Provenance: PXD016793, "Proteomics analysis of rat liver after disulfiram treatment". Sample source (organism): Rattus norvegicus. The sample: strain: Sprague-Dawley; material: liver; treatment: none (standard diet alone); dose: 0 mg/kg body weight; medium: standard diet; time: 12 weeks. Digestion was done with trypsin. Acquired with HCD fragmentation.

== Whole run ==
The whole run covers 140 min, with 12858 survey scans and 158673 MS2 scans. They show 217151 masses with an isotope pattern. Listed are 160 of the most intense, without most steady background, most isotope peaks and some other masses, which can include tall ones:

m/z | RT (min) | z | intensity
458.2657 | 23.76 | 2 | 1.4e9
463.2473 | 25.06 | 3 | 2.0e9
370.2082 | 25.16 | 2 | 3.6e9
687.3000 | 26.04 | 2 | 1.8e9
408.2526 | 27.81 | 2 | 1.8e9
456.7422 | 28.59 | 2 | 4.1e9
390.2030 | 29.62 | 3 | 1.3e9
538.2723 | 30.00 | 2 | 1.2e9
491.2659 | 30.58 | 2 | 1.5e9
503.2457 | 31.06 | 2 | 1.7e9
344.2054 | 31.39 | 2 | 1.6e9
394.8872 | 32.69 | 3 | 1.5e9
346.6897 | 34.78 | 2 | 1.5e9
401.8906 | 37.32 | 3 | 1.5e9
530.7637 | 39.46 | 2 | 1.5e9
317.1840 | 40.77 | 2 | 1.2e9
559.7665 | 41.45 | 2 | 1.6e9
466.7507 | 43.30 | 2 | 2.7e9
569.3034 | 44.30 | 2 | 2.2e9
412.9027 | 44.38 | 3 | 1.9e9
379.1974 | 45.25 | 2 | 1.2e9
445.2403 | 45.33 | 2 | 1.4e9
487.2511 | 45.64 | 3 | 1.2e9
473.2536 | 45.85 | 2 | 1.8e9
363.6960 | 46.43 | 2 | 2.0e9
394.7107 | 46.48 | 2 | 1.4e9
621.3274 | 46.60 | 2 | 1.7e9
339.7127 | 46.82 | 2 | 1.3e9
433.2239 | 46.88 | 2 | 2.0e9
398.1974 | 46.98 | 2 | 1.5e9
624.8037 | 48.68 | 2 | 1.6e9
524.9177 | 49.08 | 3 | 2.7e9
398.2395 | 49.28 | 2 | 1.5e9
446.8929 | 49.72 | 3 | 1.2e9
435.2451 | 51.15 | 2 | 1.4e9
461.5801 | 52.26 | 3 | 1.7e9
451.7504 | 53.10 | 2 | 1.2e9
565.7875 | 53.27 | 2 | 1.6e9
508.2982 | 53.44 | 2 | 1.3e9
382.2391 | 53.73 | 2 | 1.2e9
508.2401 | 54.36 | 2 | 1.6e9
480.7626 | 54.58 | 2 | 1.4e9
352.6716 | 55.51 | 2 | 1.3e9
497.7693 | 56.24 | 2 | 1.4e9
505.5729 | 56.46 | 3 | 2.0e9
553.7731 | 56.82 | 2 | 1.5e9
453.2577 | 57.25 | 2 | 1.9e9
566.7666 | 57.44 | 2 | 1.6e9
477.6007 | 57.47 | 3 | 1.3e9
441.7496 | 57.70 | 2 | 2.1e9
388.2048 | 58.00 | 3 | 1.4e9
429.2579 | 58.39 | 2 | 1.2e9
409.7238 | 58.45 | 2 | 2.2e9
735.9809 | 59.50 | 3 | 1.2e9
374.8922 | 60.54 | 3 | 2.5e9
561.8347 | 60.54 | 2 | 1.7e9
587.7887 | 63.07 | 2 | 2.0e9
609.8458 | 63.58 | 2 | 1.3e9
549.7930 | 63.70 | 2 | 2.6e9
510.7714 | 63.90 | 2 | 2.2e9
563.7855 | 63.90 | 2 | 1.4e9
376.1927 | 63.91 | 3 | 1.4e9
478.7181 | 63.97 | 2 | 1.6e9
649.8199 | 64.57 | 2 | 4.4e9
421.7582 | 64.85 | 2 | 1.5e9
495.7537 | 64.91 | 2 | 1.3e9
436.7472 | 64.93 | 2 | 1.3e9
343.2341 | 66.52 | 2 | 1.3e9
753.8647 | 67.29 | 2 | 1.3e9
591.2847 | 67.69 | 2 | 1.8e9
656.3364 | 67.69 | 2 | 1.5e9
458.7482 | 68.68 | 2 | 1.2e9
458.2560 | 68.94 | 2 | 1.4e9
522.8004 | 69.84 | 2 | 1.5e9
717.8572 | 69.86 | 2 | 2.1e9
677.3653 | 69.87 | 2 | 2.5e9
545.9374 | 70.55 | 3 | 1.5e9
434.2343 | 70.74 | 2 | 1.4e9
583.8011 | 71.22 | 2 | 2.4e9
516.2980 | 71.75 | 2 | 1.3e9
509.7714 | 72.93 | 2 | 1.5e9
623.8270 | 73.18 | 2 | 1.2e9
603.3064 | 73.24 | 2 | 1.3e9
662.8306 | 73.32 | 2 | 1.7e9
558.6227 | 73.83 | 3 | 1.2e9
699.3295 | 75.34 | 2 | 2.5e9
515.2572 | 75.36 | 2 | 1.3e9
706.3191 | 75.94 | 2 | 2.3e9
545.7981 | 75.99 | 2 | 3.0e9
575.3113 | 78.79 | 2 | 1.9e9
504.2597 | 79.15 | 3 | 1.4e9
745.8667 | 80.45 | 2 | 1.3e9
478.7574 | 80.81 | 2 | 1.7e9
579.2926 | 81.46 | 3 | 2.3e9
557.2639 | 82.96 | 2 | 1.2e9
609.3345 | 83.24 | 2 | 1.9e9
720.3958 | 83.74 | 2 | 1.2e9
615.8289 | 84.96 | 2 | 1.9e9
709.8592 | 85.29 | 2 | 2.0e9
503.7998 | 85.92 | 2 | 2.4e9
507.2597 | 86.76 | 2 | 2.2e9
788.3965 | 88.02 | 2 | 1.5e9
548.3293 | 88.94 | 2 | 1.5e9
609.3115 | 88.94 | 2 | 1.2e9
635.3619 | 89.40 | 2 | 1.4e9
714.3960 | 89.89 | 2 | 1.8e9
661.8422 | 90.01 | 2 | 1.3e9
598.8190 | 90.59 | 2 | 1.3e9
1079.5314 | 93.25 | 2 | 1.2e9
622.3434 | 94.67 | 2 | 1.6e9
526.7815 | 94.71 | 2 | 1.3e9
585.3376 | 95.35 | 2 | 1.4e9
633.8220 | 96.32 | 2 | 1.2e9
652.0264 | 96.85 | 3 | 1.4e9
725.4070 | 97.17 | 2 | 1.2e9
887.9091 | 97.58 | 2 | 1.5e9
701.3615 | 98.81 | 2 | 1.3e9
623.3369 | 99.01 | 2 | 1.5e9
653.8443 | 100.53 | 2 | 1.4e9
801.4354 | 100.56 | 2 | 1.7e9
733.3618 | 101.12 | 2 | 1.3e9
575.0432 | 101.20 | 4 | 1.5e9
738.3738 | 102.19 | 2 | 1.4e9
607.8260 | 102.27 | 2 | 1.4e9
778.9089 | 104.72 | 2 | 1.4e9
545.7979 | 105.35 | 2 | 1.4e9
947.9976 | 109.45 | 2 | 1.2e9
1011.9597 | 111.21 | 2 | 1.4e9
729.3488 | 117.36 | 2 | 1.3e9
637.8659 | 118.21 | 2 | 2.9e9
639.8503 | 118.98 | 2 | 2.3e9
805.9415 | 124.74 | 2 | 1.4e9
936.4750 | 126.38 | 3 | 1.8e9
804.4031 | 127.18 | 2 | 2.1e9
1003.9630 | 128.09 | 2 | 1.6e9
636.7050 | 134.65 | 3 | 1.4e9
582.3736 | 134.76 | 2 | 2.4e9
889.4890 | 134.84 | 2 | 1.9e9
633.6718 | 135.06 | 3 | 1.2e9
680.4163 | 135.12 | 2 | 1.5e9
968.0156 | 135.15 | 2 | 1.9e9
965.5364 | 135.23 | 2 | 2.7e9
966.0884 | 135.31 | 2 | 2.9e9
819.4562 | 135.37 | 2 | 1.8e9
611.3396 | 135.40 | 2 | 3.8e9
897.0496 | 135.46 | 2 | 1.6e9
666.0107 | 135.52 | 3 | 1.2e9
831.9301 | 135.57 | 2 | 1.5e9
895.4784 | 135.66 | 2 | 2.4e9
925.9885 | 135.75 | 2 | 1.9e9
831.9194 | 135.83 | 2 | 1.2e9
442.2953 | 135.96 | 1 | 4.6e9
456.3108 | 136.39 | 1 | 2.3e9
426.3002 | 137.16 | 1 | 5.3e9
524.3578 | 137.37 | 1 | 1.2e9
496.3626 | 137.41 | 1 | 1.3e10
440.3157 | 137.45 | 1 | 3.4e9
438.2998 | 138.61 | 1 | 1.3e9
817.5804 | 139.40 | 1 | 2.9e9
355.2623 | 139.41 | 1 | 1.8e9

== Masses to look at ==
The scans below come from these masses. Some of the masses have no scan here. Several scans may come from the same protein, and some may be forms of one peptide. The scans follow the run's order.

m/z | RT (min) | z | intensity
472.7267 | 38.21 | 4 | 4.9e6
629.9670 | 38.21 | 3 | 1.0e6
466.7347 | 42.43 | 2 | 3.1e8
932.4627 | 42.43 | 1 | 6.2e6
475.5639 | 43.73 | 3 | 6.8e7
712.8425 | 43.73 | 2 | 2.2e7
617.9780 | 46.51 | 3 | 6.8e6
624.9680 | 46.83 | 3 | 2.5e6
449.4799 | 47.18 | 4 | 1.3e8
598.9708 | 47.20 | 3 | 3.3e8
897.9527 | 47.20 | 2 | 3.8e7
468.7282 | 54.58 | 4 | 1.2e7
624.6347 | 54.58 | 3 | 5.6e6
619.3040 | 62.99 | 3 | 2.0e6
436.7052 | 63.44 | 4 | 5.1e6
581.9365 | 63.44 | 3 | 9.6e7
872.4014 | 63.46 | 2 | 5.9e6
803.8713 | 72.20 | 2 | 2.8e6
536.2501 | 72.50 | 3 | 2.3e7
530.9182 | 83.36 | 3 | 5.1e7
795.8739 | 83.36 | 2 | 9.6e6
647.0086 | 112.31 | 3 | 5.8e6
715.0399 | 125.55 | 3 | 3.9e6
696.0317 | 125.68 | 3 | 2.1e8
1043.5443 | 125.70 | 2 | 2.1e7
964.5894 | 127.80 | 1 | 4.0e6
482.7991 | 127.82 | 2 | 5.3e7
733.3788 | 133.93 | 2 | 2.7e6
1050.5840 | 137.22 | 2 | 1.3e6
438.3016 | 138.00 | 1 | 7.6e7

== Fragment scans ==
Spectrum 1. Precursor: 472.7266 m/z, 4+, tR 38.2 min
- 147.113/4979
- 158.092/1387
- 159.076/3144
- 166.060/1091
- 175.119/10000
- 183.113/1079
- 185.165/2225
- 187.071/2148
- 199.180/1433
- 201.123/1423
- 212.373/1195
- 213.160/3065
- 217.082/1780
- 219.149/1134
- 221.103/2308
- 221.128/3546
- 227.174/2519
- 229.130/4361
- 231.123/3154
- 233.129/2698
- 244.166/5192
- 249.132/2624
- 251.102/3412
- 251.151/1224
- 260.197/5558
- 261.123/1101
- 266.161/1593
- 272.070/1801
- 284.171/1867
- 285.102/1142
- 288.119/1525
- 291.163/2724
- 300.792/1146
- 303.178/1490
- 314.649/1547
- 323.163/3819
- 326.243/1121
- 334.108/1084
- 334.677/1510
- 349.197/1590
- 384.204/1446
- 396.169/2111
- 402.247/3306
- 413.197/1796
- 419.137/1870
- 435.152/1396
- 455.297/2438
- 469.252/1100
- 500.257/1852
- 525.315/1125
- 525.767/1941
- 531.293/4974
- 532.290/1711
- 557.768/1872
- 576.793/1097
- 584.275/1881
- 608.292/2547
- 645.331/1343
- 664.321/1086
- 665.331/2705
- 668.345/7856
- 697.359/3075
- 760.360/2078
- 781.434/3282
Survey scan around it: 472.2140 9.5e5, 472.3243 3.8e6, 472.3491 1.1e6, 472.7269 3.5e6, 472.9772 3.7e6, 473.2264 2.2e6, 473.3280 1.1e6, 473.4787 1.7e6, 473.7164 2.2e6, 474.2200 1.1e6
Peak labels: 175.12 = y1 +R, 303.18 = y2 +Q, 402.25 = y3 +V, 531.29 = y4 +E, 668.35 = y5 +H, 334.68 = y5^2, 781.43 = y6 +I, 500.26 = y8^2 +AM[Oxidation], 557.77 = y9^2 +D, 608.29 = y10^2 +T, 266.16 = b2 +KH, 413.20 = b3 +M[Oxidation], 158.09 = y1-NH3, 525.77 = y9-CH4SO^2, 249.13 = b2-NH3, 349.20 = b3-CH4SO, 396.17 = b3-NH3, 288.12 = internal TDA, 334.11 = internal DAM[Oxidation], 435.15 = internal TDAM[Oxidation]
Sequence: KHM[Oxidation]PYTDAM[Oxidation]IHEVQR, confident
Source protein: Cytochrome P450 2C7 (Cyp2c7, P05179)

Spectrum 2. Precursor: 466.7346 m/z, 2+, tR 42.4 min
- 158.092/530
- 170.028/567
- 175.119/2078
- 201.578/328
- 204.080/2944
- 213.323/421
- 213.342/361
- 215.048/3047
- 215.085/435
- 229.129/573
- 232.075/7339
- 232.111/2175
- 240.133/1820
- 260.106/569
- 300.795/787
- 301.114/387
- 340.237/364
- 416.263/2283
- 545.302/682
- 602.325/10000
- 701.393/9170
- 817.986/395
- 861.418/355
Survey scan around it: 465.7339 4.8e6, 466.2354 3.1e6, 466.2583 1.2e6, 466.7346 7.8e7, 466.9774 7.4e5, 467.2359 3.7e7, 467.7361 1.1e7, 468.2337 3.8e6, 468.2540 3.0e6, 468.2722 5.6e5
Peak labels: 175.12 = y1 +R, 416.26 = y4 +GLA, 545.30 = y5 +E, 602.33 = y6 +G, 701.39 = y7 +V, 861.42 = y8 +C[Carbamidomethyl], 232.08 = b2 +AC[Carbamidomethyl], 158.09 = y1-NH3, 229.13 = y2-NH3, 204.08 = a2, 232.11 = internal C[Carbamidomethyl]V-CO, 260.11 = internal C[Carbamidomethyl]V
Sequence: AC[Carbamidomethyl]VGEGLAR, confident
Source protein: Cytochrome P450 2C7 (Cyp2c7, P05179)

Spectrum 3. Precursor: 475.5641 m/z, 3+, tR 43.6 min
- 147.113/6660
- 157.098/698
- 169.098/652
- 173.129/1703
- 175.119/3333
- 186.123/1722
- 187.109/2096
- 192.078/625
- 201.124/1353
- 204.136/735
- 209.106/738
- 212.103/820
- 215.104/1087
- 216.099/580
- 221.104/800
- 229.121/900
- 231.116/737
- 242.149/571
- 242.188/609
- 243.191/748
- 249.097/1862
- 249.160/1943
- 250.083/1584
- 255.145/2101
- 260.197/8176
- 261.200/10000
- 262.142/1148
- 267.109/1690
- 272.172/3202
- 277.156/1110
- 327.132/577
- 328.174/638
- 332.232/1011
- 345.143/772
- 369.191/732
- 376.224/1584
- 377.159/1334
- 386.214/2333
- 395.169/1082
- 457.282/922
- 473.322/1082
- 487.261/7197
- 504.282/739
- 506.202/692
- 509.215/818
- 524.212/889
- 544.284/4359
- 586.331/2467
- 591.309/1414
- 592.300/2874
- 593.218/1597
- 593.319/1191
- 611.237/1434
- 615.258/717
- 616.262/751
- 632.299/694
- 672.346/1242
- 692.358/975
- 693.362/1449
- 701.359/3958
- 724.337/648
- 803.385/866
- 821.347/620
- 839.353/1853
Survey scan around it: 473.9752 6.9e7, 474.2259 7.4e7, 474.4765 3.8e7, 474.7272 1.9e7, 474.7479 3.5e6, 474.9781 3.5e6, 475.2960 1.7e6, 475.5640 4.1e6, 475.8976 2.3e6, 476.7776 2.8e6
Peak labels: 175.12 = y1 +R, 272.17 = y2 +P, 386.21 = y3 +N, 487.26 = y4 +T, 586.33 = y5 +V, 701.36 = y6 +D, 267.11 = b2 +EH, 395.17 = b3 +Q, 524.21 = b4 +E, 611.24 = b5 +S, 839.35 = b7 +LD, 255.15 = y2-NH3, 369.19 = y3-NH3, 249.10 = b2-H2O, 377.16 = b3-H2O, 506.20 = b4-H2O, 821.35 = b7-H2O, 327.13 = internal QES-H2O, 345.14 = internal QES
Sequence: EHQESLDVTNPR, confident
Source protein: Cytochrome P450 2C7 (Cyp2c7, P05179) (or a close relative)

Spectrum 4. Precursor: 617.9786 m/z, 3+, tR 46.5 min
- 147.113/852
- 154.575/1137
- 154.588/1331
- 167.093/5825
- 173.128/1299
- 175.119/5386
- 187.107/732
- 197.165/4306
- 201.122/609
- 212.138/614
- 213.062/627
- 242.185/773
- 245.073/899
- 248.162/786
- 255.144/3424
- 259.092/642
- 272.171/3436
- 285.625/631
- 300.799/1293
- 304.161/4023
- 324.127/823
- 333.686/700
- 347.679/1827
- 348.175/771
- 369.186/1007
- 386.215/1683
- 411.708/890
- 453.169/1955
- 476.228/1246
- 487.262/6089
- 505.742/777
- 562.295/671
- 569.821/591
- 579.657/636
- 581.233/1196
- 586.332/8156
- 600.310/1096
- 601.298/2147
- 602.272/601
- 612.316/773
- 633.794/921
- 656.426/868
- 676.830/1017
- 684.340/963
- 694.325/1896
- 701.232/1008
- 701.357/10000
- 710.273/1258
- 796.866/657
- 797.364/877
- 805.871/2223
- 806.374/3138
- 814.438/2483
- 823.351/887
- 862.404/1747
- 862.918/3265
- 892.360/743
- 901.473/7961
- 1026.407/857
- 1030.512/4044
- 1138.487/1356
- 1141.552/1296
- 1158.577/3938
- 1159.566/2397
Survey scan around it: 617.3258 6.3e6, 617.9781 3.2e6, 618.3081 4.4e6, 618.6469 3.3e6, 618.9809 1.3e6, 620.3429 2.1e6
Compared with scan 3, this peptide measures about 427.24 Da heavier. Recurring here: scan 3's y1, y2, y3, y4, y5 and y6.
Peak labels: 175.12 = y1 +R, 272.17 = y2 +P, 386.22 = y3 +N, 487.26 = y4 +T, 586.33 = y5 +V, 701.36 = y6 +D, 814.44 = y7 +L, 901.47 = y8 +S, 1030.51 = y9 +E, 1158.58 = y10 +Q, 676.83 = y11^2 +H[Carbamidomethyl], 805.87 = y13^2 +EE, 862.40 = y14^2 +I, 242.19 = b2 +KI, 347.68 = b5^2 +EEH[Carbamidomethyl], 411.71 = b6^2 +Q, 476.23 = b7^2 +E, 633.79 = b10^2 +SLD, 255.14 = y2-NH3, 369.19 = y3-NH3, 1141.55 = y10-NH3, 796.87 = y13-H2O^2, 797.36 = y13-NH3^2, 173.13 = internal SL-CO, 201.12 = internal SL, 259.09 = internal EE, 453.17 = internal EEH[Carbamidomethyl], 581.23 = internal EEH[Carbamidomethyl]Q, 806.37 = y13^2 13C
Sequence: KIEEH[Carbamidomethyl]QESLDVTNPR, probable
Source protein: Cytochrome P450 2C7 (Cyp2c7, P05179)

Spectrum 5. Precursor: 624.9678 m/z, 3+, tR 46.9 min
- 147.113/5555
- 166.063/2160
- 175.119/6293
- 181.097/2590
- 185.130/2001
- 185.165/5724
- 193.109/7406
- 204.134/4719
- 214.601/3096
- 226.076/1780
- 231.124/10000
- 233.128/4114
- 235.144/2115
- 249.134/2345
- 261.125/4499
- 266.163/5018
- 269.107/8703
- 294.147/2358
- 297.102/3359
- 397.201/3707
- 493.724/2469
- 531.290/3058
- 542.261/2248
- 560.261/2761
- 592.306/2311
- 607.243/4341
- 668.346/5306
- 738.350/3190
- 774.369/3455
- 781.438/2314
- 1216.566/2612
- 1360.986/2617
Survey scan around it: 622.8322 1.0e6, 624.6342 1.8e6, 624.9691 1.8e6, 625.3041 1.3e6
Peak labels: 175.12 = y1 +R, 531.29 = y4 +EVQ, 668.35 = y5 +H, 781.44 = y6 +I, 738.35 = y12^2, 266.16 = b2 +KH, 397.20 = b3 +M, 249.13 = b2-NH3
Sequence: KHMPYTDAM[Oxidation]IHEVQR via the M+1 peak, probable
Source protein: Cytochrome P450 2C7 (Cyp2c7, P05179)

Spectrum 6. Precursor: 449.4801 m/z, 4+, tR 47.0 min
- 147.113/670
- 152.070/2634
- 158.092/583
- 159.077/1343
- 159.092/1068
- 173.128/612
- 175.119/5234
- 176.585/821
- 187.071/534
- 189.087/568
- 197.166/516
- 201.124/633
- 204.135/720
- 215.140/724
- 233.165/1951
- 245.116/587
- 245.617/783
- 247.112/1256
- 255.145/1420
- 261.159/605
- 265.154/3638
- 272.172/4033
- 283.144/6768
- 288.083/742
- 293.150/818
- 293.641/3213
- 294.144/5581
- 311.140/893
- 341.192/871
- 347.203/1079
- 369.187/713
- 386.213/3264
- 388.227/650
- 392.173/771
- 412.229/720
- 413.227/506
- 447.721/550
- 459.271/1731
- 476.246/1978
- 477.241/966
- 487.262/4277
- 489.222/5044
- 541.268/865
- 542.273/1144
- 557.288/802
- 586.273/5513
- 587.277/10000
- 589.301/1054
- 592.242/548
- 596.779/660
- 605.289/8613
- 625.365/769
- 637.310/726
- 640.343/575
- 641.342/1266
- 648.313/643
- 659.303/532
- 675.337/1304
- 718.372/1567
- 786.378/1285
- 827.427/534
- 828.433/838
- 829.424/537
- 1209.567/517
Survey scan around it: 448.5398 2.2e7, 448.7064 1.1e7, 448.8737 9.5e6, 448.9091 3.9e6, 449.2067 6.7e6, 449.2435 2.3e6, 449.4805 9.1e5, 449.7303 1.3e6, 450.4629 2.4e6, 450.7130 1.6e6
Relative to scan 4, this peptide measures about 57.02 Da lighter. Recurring here: that scan's y1, y2, y3 and y4. Shifted by that mass, divided by the ion's charge: that scan's b7^2 to 447.72, b10^2 to 605.29, y11^2 to 648.31.
Peak labels: 175.12 = y1 +R, 272.17 = y2 +P, 386.21 = y3 +N, 487.26 = y4 +T, 648.31 = y11^2, 447.72 = b7^2, 1209.57 = b10 +SLD, 605.29 = b10^2, 158.09 = y1-NH3, 255.15 = y2-NH3, 369.19 = y3-NH3, 596.78 = b10-NH3^2
Sequence: KIEEHQESLDVTNPR, confident
Source protein: Cytochrome P450 2C7 (Cyp2c7, P05179)

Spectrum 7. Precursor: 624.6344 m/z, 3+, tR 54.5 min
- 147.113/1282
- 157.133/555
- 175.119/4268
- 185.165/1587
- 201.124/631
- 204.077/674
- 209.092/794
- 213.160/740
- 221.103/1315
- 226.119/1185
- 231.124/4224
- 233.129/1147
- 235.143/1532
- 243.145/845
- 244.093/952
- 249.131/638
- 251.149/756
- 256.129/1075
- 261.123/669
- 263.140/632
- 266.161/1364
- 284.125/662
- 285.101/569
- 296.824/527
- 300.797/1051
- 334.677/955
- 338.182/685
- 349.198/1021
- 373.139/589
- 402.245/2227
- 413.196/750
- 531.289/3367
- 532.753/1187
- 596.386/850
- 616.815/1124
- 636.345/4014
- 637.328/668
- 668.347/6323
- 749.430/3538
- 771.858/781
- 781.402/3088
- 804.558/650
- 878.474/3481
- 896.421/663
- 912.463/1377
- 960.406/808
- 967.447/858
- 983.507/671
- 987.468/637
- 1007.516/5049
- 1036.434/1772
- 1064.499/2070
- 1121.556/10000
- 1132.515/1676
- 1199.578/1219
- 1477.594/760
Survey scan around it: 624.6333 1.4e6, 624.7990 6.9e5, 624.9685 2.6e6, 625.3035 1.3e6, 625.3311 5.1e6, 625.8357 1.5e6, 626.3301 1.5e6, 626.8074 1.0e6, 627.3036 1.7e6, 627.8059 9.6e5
Relative to scan 1, this peptide measures about 16.00 Da lighter. The peaks in common include scan 1's b2, b3, y1, y3, y4, y5 and y5^2.
Peak labels: 175.12 = y1 +R, 402.25 = y3 +VQ, 531.29 = y4 +E, 668.35 = y5 +H, 334.68 = y5^2, 912.46 = y7 +MI, 983.51 = y8 +A, 1199.58 = y10 +TD, 266.16 = b2 +KH, 413.20 = b3 +M[Oxidation], 960.41 = b8, 249.13 = b2-NH3, 349.20 = b3-CH4SO, 896.42 = b8-CH4SO
Sequence: KHM[Oxidation]PYTDAMIHEVQR, confident
Source protein: Cytochrome P450 2C7 (Cyp2c7, P05179)

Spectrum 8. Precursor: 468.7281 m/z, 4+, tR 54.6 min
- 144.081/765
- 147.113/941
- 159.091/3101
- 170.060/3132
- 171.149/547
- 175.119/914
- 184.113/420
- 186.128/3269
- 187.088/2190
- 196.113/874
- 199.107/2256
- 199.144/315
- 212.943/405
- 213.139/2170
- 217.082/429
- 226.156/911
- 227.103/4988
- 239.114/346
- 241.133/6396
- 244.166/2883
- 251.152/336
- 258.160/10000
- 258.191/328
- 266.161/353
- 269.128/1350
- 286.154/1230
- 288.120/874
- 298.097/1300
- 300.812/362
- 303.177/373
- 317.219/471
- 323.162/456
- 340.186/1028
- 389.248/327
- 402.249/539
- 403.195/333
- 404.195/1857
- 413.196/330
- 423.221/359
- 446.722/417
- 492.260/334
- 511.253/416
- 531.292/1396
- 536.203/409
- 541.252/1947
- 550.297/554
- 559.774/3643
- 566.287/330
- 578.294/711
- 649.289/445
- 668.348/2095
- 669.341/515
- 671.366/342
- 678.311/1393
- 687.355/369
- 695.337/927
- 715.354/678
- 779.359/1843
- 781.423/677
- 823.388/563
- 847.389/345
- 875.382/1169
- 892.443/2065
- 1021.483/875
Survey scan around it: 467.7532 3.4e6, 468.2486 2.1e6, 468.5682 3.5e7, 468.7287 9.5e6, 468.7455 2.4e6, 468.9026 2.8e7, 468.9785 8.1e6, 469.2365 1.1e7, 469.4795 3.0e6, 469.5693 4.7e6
The same neutral mass as scan 7, in a different charge state and at about the same time. The peaks in common include that scan's b2, b3, y1, y3, y4 and y5.
Peak labels: 175.12 = y1 +R, 303.18 = y2 +Q, 402.25 = y3 +V, 531.29 = y4 +E, 668.35 = y5 +H, 781.42 = y6 +I, 492.26 = y8^2 +AM, 266.16 = b2 +KH, 413.20 = b3 +M[Oxidation], 286.15 = y2-NH3, 541.25 = y9-NH3^2
Sequence: KHM[Oxidation]PYTDAMIHEVQR, probable
Source protein: Cytochrome P450 2C7 (Cyp2c7, P05179)

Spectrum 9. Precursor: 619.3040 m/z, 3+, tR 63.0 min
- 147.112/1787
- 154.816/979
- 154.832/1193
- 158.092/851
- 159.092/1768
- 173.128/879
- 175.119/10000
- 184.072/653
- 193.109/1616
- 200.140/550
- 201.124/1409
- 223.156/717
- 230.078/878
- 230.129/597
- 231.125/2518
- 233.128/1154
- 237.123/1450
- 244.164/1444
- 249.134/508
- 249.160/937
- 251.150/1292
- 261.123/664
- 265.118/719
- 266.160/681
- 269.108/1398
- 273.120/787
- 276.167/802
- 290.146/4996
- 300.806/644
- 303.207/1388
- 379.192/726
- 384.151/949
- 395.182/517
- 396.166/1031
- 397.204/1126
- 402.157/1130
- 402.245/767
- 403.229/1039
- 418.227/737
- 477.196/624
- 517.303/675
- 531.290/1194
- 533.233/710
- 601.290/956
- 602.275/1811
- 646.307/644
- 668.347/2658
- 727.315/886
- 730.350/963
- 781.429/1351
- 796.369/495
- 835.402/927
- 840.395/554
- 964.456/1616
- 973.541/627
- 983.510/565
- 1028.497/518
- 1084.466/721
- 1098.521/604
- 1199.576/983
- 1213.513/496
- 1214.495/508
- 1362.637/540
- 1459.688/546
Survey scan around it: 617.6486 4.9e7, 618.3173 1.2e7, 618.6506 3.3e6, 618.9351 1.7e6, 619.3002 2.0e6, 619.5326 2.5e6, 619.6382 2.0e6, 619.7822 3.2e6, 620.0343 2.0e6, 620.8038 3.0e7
Relative to scan 7, the neutral mass is about 15.99 Da lighter. Recurring here: scan 7's b2, y1, y3, y4, y5, y8 and y10. Shifted by that mass: that scan's b3 to 397.20.
Peak labels: 175.12 = y1 +R, 402.25 = y3 +VQ, 531.29 = y4 +E, 668.35 = y5 +H, 781.43 = y6 +I, 983.51 = y8 +AM, 1098.52 = y9 +D, 1199.58 = y10 +T, 1362.64 = y11 +Y, 1459.69 = y12 +P, 730.35 = y12^2, 266.16 = b2 +KH, 397.20 = b3 +M, 158.09 = y1-NH3, 249.13 = b2-NH3, 379.19 = b3-H2O, 477.20 = internal PYTD
Sequence: KHMPYTDAMIHEVQR, confident
Source protein: Cytochrome P450 2C7 (Cyp2c7, P05179)

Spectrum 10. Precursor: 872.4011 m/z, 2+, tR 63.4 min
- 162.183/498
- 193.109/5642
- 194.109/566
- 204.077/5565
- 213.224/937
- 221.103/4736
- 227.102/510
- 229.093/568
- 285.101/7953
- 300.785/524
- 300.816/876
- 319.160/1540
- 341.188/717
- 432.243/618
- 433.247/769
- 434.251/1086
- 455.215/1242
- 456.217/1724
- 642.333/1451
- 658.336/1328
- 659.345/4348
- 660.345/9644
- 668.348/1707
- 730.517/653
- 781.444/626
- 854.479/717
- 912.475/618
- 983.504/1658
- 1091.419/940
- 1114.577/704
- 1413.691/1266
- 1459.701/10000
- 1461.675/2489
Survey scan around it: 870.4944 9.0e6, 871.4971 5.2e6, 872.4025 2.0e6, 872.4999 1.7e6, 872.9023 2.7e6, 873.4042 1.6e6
Relative to scan 7, the neutral mass is about 128.09 Da lighter. Recurring here: that scan's y5, y7 and y8. Shifted by that mass: scan 7's b3 to 285.10 (b2 here).
Peak labels: 668.35 = y5, 781.44 = y6 +I, 912.48 = y7 +M, 983.50 = y8 +A, 1459.70 = y12, 285.10 = b2 +HM[Oxidation], 221.10 = b2-CH4SO
Sequence: HM[Oxidation]PYTDAMIHEVQR, probable
Source protein: Cytochrome P450 2C7 (Cyp2c7, P05179)

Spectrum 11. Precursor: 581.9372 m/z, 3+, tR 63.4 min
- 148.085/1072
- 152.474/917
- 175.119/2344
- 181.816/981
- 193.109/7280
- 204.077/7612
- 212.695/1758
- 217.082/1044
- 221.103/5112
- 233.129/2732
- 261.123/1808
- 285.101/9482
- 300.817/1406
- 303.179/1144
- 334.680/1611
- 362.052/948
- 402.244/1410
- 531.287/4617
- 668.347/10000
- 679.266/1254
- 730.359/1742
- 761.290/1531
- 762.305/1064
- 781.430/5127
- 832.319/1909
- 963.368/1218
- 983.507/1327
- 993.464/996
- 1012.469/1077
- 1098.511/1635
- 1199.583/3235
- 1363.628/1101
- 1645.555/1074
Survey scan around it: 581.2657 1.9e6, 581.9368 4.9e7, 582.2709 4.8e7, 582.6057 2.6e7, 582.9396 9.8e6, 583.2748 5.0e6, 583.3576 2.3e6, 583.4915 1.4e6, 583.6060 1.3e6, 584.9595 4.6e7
The same neutral mass as scan 10, in a different charge state and at about the same time. Recurring here: that scan's b2, y5, y6 and y8.
Peak labels: 175.12 = y1 +R, 303.18 = y2 +Q, 402.24 = y3 +V, 531.29 = y4 +E, 668.35 = y5 +H, 334.68 = y5^2, 781.43 = y6 +I, 983.51 = y8 +AM, 1199.58 = y10 +TD, 730.36 = y12^2 +PY, 285.10 = b2 +HM[Oxidation], 761.29 = b6, 963.37 = b8 +AM, 221.10 = b2-CH4SO, 217.08 = internal TD, 233.13 = internal PY-CO, 261.12 = internal PY
Sequence: HM[Oxidation]PYTDAMIHEVQR, confident
Source protein: Cytochrome P450 2C7 (Cyp2c7, P05179)

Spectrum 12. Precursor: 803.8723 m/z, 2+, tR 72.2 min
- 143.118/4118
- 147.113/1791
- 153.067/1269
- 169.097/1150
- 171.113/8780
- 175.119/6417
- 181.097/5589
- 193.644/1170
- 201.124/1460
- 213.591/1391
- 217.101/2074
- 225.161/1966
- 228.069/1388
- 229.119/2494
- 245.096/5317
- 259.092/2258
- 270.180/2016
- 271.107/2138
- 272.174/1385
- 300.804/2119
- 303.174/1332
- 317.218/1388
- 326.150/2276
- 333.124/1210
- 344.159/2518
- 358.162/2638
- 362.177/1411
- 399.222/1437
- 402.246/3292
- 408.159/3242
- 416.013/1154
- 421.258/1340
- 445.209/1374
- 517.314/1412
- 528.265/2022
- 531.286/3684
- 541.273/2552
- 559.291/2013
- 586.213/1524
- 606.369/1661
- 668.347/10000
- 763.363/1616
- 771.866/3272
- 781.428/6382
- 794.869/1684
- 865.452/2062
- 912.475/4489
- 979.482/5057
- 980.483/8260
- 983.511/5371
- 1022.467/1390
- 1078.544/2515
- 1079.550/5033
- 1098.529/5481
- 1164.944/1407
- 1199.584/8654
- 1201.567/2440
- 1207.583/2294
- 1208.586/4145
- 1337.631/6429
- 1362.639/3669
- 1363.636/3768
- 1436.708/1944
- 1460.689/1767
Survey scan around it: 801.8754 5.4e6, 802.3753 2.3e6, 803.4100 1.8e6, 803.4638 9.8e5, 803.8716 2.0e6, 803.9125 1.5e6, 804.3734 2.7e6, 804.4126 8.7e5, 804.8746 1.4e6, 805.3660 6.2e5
Relative to scan 10, this peptide measures about 137.06 Da lighter. Shared peaks include scan 10's y5, y6, y7 and y8.
Peak labels: 175.12 = y1 +R, 303.17 = y2 +Q, 402.25 = y3 +V, 531.29 = y4 +E, 668.35 = y5 +H, 781.43 = y6 +I, 912.48 = y7 +M, 983.51 = y8 +A, 1098.53 = y9 +D, 1199.58 = y10 +T, 1362.64 = y11 +Y, 245.10 = b2 +M[Oxidation]P, 408.16 = b3 +Y, 181.10 = b2-CH4SO, 344.16 = b3-CH4SO, 445.21 = b4-CH4SO, 217.10 = a2, 794.87 = prec-H2O^2, 1363.64 = y11 13C
Sequence: M[Oxidation]PYTDAMIHEVQR, confident
Source protein: Cytochrome P450 2C7 (Cyp2c7, P05179)

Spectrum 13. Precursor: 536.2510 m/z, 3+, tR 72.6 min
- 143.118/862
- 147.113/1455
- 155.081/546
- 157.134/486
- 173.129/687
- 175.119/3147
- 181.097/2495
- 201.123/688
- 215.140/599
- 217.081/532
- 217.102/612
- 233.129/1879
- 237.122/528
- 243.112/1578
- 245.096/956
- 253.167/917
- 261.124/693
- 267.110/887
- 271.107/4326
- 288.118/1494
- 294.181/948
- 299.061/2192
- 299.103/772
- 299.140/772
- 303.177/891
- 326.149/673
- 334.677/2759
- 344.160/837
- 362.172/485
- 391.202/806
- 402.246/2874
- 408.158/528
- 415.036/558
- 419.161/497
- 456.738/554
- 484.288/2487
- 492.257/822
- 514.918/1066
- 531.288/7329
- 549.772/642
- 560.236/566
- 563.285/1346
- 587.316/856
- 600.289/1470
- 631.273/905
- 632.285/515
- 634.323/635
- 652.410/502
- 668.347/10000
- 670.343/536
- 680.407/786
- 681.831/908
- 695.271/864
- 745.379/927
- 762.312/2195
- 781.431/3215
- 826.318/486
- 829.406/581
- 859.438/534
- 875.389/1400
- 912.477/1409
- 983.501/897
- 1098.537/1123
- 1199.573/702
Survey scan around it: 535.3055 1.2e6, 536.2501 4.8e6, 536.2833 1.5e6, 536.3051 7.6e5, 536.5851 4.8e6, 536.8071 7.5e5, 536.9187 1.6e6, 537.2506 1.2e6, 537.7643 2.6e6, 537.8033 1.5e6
Same neutral mass as scan 12, at another charge and at about the same time. The peaks in common include that scan's y3, y4, y5, y6, y7, y8, y9 and y10.
Peak labels: 175.12 = y1 +R, 303.18 = y2 +Q, 402.25 = y3 +V, 531.29 = y4 +E, 668.35 = y5 +H, 334.68 = y5^2, 781.43 = y6 +I, 912.48 = y7 +M, 456.74 = y7^2, 983.50 = y8 +A, 492.26 = y8^2, 1098.54 = y9 +D, 549.77 = y9^2, 1199.57 = y10 +T, 600.29 = y10^2, 681.83 = y11^2 +Y, 245.10 = b2 +M[Oxidation]P, 408.16 = b3 +Y, 695.27 = b6 +TDA, 826.32 = b7 +M, 181.10 = b2-CH4SO, 344.16 = b3-CH4SO, 560.24 = b5-CH4SO, 631.27 = b6-CH4SO, 762.31 = b7-CH4SO, 217.10 = a2, 514.92 = prec-CH4SO^3, 217.08 = internal TD, 233.13 = internal PY-CO, 261.12 = internal PY, 267.11 = internal HE, 288.12 = internal TDA, 362.17 = internal PYT, 419.16 = internal TDAM
Sequence: M[Oxidation]PYTDAMIHEVQR, confident
Source protein: Cytochrome P450 2C7 (Cyp2c7, P05179)

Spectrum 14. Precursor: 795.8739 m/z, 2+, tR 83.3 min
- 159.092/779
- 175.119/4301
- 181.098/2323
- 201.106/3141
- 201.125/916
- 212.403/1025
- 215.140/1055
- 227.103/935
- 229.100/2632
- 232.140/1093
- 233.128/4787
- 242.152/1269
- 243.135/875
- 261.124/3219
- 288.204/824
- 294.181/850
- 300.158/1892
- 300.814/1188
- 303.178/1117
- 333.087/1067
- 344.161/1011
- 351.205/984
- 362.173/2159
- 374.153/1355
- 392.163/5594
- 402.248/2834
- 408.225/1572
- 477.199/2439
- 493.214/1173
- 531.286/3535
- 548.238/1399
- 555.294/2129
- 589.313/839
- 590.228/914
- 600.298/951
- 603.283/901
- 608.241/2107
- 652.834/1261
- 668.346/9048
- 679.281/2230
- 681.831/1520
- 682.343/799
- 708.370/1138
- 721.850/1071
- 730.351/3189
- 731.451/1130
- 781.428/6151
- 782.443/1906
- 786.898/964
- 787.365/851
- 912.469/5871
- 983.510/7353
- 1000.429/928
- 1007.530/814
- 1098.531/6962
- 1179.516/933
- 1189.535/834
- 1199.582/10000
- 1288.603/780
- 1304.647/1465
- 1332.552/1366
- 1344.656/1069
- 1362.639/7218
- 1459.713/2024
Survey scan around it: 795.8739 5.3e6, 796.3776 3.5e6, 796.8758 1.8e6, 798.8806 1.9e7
Compared with scan 12, this peptide measures about 16.00 Da lighter. The peaks in common include scan 12's y4, y5, y6, y7, y8, y9, y10 and y11. Moved by the same mass: scan 12's b2 to 229.10, b3 to 392.16.
Peak labels: 175.12 = y1 +R, 303.18 = y2 +Q, 402.25 = y3 +V, 531.29 = y4 +E, 668.35 = y5 +H, 781.43 = y6 +I, 912.47 = y7 +M, 983.51 = y8 +A, 1098.53 = y9 +D, 1199.58 = y10 +T, 600.30 = y10^2, 1362.64 = y11 +Y, 681.83 = y11^2, 1459.71 = y12 +P, 730.35 = y12^2, 229.10 = b2 +MP, 392.16 = b3 +Y, 493.21 = b4 +T, 608.24 = b5 +D, 679.28 = b6 +A, 1344.66 = y11-H2O, 721.85 = y12-NH3^2, 374.15 = b3-H2O, 590.23 = b5-H2O, 201.11 = a2, 787.37 = prec-NH3^2, 233.13 = internal PY-CO, 261.12 = internal PY, 344.16 = internal PYT-H2O, 362.17 = internal PYT, 477.20 = internal PYTD, 548.24 = internal PYTDA
Sequence: MPYTDAMIHEVQR, confident
Source protein: Cytochrome P450 2C7 (Cyp2c7, P05179)

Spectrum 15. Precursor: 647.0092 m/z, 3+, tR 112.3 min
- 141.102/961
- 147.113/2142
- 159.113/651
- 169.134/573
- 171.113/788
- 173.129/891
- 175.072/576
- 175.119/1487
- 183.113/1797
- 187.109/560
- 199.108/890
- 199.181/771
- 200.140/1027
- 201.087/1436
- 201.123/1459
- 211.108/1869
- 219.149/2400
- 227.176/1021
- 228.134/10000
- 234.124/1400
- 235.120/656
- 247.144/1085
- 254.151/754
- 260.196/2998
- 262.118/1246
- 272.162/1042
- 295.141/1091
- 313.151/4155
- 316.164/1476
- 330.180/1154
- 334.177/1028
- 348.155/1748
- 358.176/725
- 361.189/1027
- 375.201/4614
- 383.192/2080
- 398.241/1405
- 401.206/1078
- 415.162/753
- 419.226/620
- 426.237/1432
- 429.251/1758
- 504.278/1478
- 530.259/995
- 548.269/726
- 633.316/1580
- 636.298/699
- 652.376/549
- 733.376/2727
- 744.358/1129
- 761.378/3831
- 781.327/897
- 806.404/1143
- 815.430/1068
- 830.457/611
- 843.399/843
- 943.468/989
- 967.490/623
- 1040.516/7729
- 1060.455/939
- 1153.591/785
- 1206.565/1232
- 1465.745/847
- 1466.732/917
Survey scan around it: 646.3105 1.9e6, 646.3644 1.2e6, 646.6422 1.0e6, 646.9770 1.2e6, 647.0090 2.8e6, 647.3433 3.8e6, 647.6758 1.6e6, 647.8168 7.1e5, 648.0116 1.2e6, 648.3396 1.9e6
Peak labels: 147.11 = y1 +K, 260.20 = y2 +I, 636.30 = y5 +TC[Carbamidomethyl]D, 806.40 = y7 +AV, 943.47 = y8 +H, 1040.52 = y9 +P, 1153.59 = y10 +L, 1465.75 = y13 +PTN, 733.38 = y13^2, 228.13 = b2 +IN, 375.20 = b3 +F, 211.11 = b2-NH3, 358.18 = b3-NH3, 200.14 = a2, 254.15 = internal AVT-H2O, 272.16 = internal AVT, 295.14 = internal PTN-H2O, 313.15 = internal PTN, 361.19 = internal NFV, 426.24 = internal PTNL
Sequence: INFVPTNLPHAVTC[Carbamidomethyl]DIK, confident
Source protein: Cytochrome P450 2C7 (Cyp2c7, P05179)

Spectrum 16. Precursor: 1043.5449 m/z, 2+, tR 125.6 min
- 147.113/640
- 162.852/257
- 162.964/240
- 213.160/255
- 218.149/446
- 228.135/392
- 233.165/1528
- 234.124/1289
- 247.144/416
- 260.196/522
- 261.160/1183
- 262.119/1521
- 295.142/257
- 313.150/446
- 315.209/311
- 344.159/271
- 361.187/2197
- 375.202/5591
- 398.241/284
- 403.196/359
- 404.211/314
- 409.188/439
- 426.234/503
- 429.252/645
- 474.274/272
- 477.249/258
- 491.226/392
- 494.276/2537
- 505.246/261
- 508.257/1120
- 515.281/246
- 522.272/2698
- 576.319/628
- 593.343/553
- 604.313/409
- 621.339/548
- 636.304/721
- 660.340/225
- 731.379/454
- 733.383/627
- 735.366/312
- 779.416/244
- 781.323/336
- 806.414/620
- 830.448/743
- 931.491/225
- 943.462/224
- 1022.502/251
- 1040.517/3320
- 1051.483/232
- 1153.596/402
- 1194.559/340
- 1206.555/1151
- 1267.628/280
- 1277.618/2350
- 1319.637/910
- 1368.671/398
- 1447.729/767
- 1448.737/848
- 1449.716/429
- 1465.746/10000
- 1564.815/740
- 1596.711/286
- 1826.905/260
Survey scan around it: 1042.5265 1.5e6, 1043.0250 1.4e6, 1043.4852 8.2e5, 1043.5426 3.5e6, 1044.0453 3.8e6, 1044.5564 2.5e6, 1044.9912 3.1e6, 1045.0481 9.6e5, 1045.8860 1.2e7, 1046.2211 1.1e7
Against scan 15, this peptide measures about 147.07 Da heavier. The peaks in common include that scan's y2, y5, y7, y8, y9, y10, y13 and y13^2. Moved by the same mass: scan 15's b2 to 375.20 (b3 here), b3 to 522.27 (b4 here).
Peak labels: 147.11 = y1 +K, 260.20 = y2 +I, 636.30 = y5 +TC[Carbamidomethyl]D, 735.37 = y6 +V, 806.41 = y7 +A, 943.46 = y8 +H, 1040.52 = y9 +P, 1153.60 = y10 +L, 1267.63 = y11 +N, 1368.67 = y12 +T, 1465.75 = y13 +P, 733.38 = y13^2, 1564.82 = y14 +V, 261.16 = b2 +FI, 375.20 = b3 +N, 522.27 = b4 +F, 621.34 = b5 +V, 1826.91 = b16, 1022.50 = y9-H2O, 1447.73 = y13-H2O, 1448.74 = y13-NH3, 505.25 = b4-NH3, 604.31 = b5-NH3, 233.17 = a2, 494.28 = a4, 593.34 = a5, 228.14 = internal IN, 234.12 = internal NF-CO, 247.14 = internal FV, 262.12 = internal NF, 295.14 = internal PTN-H2O, 313.15 = internal PTN, 361.19 = internal NFV, 426.23 = internal PTNL, 474.27 = internal INFV
Sequence: FINFVPTNLPHAVTC[Carbamidomethyl]DIK, confident
Source protein: Cytochrome P450 2C7 (Cyp2c7, P05179)

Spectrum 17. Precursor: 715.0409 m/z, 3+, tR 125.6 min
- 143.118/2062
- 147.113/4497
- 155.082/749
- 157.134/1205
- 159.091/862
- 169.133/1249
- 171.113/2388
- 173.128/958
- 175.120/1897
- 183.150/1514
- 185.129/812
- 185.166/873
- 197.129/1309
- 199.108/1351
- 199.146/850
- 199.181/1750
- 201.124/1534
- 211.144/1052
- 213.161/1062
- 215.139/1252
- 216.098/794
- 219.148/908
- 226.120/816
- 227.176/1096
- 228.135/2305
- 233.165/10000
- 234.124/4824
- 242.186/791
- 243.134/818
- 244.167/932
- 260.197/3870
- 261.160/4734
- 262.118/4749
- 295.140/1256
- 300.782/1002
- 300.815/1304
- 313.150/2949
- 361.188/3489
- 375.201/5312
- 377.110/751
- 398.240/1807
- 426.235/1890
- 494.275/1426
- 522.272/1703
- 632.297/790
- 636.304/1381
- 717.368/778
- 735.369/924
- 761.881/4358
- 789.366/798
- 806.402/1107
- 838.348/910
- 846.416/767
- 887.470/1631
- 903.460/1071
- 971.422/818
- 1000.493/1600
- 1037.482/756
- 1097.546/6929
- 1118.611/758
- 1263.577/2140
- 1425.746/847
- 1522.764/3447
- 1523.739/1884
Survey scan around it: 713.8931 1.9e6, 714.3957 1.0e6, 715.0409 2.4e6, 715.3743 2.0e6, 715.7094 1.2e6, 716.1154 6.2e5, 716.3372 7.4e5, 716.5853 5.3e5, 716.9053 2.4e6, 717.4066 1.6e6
Relative to scan 16, this peptide measures about 57.03 Da heavier. Shared peaks include that scan's b2, b3, b4, y1, y2, y5, y6 and y7. Moved by the same mass, divided by the ion's charge: that scan's y8 to 1000.49, y9 to 1097.55, y13 to 1522.76, y13^2 to 761.88.
Peak labels: 147.11 = y1 +K, 260.20 = y2 +I, 636.30 = y5 +TC[Carbamidomethyl]D, 735.37 = y6 +V, 806.40 = y7 +A, 1000.49 = y8 +H[Carbamidomethyl], 1097.55 = y9 +P, 1522.76 = y13, 761.88 = y13^2, 261.16 = b2 +FI, 375.20 = b3 +N, 522.27 = b4 +F, 242.19 = y2-H2O, 717.37 = y6-H2O, 789.37 = y7-NH3, 233.17 = a2, 494.28 = a4, 143.12 = internal AV-CO, 169.13 = internal VP-CO, 171.11 = internal AV, 173.13 = internal VT-CO, 183.15 = internal LP-CO, 197.13 = internal VP, 199.11 = internal PT, 201.12 = internal VT, 211.14 = internal LP, 216.10 = internal TN, 228.14 = internal IN, 234.12 = internal NF-CO, 262.12 = internal NF, 295.14 = internal PTN-H2O, 313.15 = internal PTN, 361.19 = internal NFV, 377.11 = internal TC[Carbamidomethyl]D, 426.24 = internal PTNL
Sequence: FINFVPTNLPH[Carbamidomethyl]AVTC[Carbamidomethyl]DIK, probable
Source protein: Cytochrome P450 2C7 (Cyp2c7, P05179)

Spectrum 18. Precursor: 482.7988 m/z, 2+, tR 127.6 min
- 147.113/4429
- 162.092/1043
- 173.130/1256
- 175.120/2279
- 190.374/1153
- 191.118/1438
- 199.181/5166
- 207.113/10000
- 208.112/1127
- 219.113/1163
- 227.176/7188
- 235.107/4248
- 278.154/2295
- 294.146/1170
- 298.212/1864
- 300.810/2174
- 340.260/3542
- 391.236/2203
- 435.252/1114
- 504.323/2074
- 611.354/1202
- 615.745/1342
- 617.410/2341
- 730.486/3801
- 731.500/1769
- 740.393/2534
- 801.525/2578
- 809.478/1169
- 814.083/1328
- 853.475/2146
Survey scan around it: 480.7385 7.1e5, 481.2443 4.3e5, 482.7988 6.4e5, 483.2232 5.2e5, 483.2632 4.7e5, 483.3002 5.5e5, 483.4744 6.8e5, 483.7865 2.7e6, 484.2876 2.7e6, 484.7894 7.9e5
Peak labels: 147.11 = y1 +K, 278.15 = y2 +M, 391.24 = y3 +L, 504.32 = y4 +L, 617.41 = y5 +L, 730.49 = y6 +L, 801.53 = y7 +A, 235.11 = b2 +YA, 207.11 = a2, 199.18 = internal LL-CO, 227.18 = internal LL, 298.21 = internal ALL, 340.26 = internal LLL
Sequence: YALLLLMK, confident
Source protein: Cytochrome P450 2C7 (Cyp2c7, P05179)

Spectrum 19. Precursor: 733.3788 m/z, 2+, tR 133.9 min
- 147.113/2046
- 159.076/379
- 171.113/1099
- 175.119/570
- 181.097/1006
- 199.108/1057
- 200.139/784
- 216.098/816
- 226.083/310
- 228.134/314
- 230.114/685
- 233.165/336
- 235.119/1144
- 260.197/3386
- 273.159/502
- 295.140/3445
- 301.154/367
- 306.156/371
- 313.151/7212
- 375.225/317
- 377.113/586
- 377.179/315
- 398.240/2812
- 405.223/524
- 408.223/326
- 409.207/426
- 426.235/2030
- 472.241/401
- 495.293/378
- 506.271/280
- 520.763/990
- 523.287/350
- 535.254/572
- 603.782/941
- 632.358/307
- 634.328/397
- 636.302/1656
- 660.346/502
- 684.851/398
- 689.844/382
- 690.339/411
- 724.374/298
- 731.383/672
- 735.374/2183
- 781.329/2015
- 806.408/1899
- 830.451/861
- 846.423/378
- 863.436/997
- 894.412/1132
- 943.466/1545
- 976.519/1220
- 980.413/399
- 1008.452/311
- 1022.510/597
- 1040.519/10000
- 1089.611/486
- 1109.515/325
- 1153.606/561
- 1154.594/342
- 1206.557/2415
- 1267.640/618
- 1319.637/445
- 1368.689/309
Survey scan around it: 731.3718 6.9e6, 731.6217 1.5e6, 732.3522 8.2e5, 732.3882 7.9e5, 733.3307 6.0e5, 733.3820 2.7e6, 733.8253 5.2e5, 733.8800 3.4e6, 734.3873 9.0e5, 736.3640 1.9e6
Relative to scan 15, the neutral mass is about 473.26 Da lighter. Recurring here: that scan's y1, y2, y5, y7, y8, y9 and y10.
Peak labels: 147.11 = y1 +K, 260.20 = y2 +I, 375.23 = y3 +D, 535.25 = y4 +C[Carbamidomethyl], 636.30 = y5 +T, 735.37 = y6 +V, 806.41 = y7 +A, 943.47 = y8 +H, 472.24 = y8^2, 1040.52 = y9 +P, 520.76 = y9^2, 1153.61 = y10 +L, 1267.64 = y11 +N, 634.33 = y11^2, 1368.69 = y12 +T, 684.85 = y12^2, 199.11 = b2 +PT, 313.15 = b3 +N, 426.24 = b4 +L, 523.29 = b5 +P, 660.35 = b6 +H, 731.38 = b7 +A, 830.45 = b8 +V, 1206.56 = b11 +TC[Carbamidomethyl]D, 603.78 = b11^2, 1319.64 = b12 +I, 1022.51 = y9-H2O, 181.10 = b2-H2O, 295.14 = b3-H2O, 408.22 = b4-H2O, 409.21 = b4-NH3, 171.11 = a2, 398.24 = a4, 495.29 = a5, 724.37 = prec-H2O^2, 200.14 = internal NL-CO, 216.10 = internal TN, 228.13 = internal NL, 235.12 = internal PH, 306.16 = internal PHA, 377.11 = internal TC[Carbamidomethyl]D, 405.22 = internal PHAV, 506.27 = internal PHAVT
Sequence: PTNLPHAVTC[Carbamidomethyl]DIK, confident
Source protein: Cytochrome P450 2C7 (Cyp2c7, P05179) (or a close relative)

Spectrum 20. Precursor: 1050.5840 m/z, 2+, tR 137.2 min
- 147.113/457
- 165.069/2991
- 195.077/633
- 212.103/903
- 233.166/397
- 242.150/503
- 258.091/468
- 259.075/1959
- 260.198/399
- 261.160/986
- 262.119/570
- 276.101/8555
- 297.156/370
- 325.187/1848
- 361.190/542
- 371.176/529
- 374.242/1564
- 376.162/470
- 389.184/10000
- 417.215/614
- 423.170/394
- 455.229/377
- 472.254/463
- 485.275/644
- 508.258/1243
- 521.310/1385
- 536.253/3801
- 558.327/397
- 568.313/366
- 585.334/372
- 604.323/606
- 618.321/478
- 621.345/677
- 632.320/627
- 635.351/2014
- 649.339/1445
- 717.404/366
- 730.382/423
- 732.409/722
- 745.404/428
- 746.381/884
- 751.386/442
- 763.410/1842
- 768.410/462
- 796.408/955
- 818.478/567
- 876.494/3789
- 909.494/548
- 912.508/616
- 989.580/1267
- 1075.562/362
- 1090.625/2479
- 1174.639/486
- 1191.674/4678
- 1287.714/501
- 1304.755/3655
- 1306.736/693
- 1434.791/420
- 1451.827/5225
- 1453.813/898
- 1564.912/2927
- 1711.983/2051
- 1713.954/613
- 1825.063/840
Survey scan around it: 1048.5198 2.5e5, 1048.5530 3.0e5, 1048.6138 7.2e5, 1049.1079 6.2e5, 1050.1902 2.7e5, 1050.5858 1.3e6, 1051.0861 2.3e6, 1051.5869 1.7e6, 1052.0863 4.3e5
Peak labels: 147.11 = y1 +K, 260.20 = y2 +L, 374.24 = y3 +N, 521.31 = y4 +F, 635.35 = y5 +N, 763.41 = y6 +Q, 876.49 = y7 +L, 989.58 = y8 +I, 1090.63 = y9 +T, 1191.67 = y10 +T, 1304.76 = y11 +L, 1451.83 = y12 +F, 1564.91 = y13 +L, 1711.98 = y14 +F, 1825.06 = y15 +L, 276.10 = b2 +M[Oxidation]Q, 389.18 = b3 +L, 536.25 = b4 +F, 649.34 = b5 +L, 796.41 = b6 +F, 909.49 = b7 +L, 618.32 = y5-NH3, 746.38 = y6-NH3, 1174.64 = y10-NH3, 1434.79 = y12-NH3, 717.40 = y12-H2O^2, 212.10 = b2-CH4SO, 258.09 = b2-H2O, 259.08 = b2-NH3, 325.19 = b3-CH4SO, 371.18 = b3-H2O, 472.25 = b4-CH4SO, 732.41 = b6-CH4SO, 361.19 = a3, 508.26 = a4, 621.35 = a5, 768.41 = a6, 233.17 = internal LF-CO, 242.15 = internal QL, 261.16 = internal LF, 262.12 = internal NF, 376.16 = internal NFN
Sequence: M[Oxidation]QLFLFLTTILQNFNLK, confident
Source protein: Cytochrome P450 2C7 (Cyp2c7, P05179)

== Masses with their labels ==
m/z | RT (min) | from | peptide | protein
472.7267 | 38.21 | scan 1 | KHM[Oxidation]PYTDAM[Oxidation]IHEVQR | Cyp2c7
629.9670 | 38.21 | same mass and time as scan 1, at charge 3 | KHM[Oxidation]PYTDAM[Oxidation]IHEVQR | Cyp2c7
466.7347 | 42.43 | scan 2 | AC[Carbamidomethyl]VGEGLAR | Cyp2c7
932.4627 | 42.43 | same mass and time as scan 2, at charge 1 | AC[Carbamidomethyl]VGEGLAR | Cyp2c7
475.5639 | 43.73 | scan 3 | EHQESLDVTNPR | Cyp2c7 (or a close relative)
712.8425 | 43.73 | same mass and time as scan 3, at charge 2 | EHQESLDVTNPR | Cyp2c7 (or a close relative)
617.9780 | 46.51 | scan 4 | KIEEH[Carbamidomethyl]QESLDVTNPR | Cyp2c7
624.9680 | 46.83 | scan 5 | KHMPYTDAM[Oxidation]IHEVQR via the M+1 peak | Cyp2c7
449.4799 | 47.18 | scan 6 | KIEEHQESLDVTNPR | Cyp2c7
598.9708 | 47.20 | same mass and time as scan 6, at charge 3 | KIEEHQESLDVTNPR | Cyp2c7
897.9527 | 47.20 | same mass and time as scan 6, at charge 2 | KIEEHQESLDVTNPR | Cyp2c7
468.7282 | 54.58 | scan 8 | KHM[Oxidation]PYTDAMIHEVQR | Cyp2c7
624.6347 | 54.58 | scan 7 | KHM[Oxidation]PYTDAMIHEVQR | Cyp2c7
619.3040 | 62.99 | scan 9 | KHMPYTDAMIHEVQR | Cyp2c7
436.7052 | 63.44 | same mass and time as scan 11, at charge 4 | HM[Oxidation]PYTDAMIHEVQR | Cyp2c7
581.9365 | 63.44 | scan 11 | HM[Oxidation]PYTDAMIHEVQR | Cyp2c7
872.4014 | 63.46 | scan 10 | HM[Oxidation]PYTDAMIHEVQR | Cyp2c7
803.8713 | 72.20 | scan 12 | M[Oxidation]PYTDAMIHEVQR | Cyp2c7
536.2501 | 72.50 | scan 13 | M[Oxidation]PYTDAMIHEVQR | Cyp2c7
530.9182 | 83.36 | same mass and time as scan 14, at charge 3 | MPYTDAMIHEVQR | Cyp2c7
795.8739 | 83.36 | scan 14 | MPYTDAMIHEVQR | Cyp2c7
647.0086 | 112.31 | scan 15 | INFVPTNLPHAVTC[Carbamidomethyl]DIK | Cyp2c7
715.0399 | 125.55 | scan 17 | FINFVPTNLPH[Carbamidomethyl]AVTC[Carbamidomethyl]DIK | Cyp2c7
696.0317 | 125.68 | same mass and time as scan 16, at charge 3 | FINFVPTNLPHAVTC[Carbamidomethyl]DIK | Cyp2c7
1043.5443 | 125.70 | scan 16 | FINFVPTNLPHAVTC[Carbamidomethyl]DIK | Cyp2c7
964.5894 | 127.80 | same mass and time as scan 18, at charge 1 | YALLLLMK | Cyp2c7
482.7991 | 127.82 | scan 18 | YALLLLMK | Cyp2c7
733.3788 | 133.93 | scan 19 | PTNLPHAVTC[Carbamidomethyl]DIK | Cyp2c7 (or a close relative)
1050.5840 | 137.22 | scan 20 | M[Oxidation]QLFLFLTTILQNFNLK | Cyp2c7
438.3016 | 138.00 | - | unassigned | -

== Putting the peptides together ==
- Scans 1, 2, 3, 4, 5, 6, 7, 8, 9, 10, 11, 12, 13, 14, 15, 16, 17, 18, 19 and 20: 11 peptides of Cytochrome P450 2C7 (Cyp2c7, P05179). These scans cover residues 247-261, 308-315, 343-375 and 434-459 of its 490 residues. 2 of the peptides could also come from a close relative.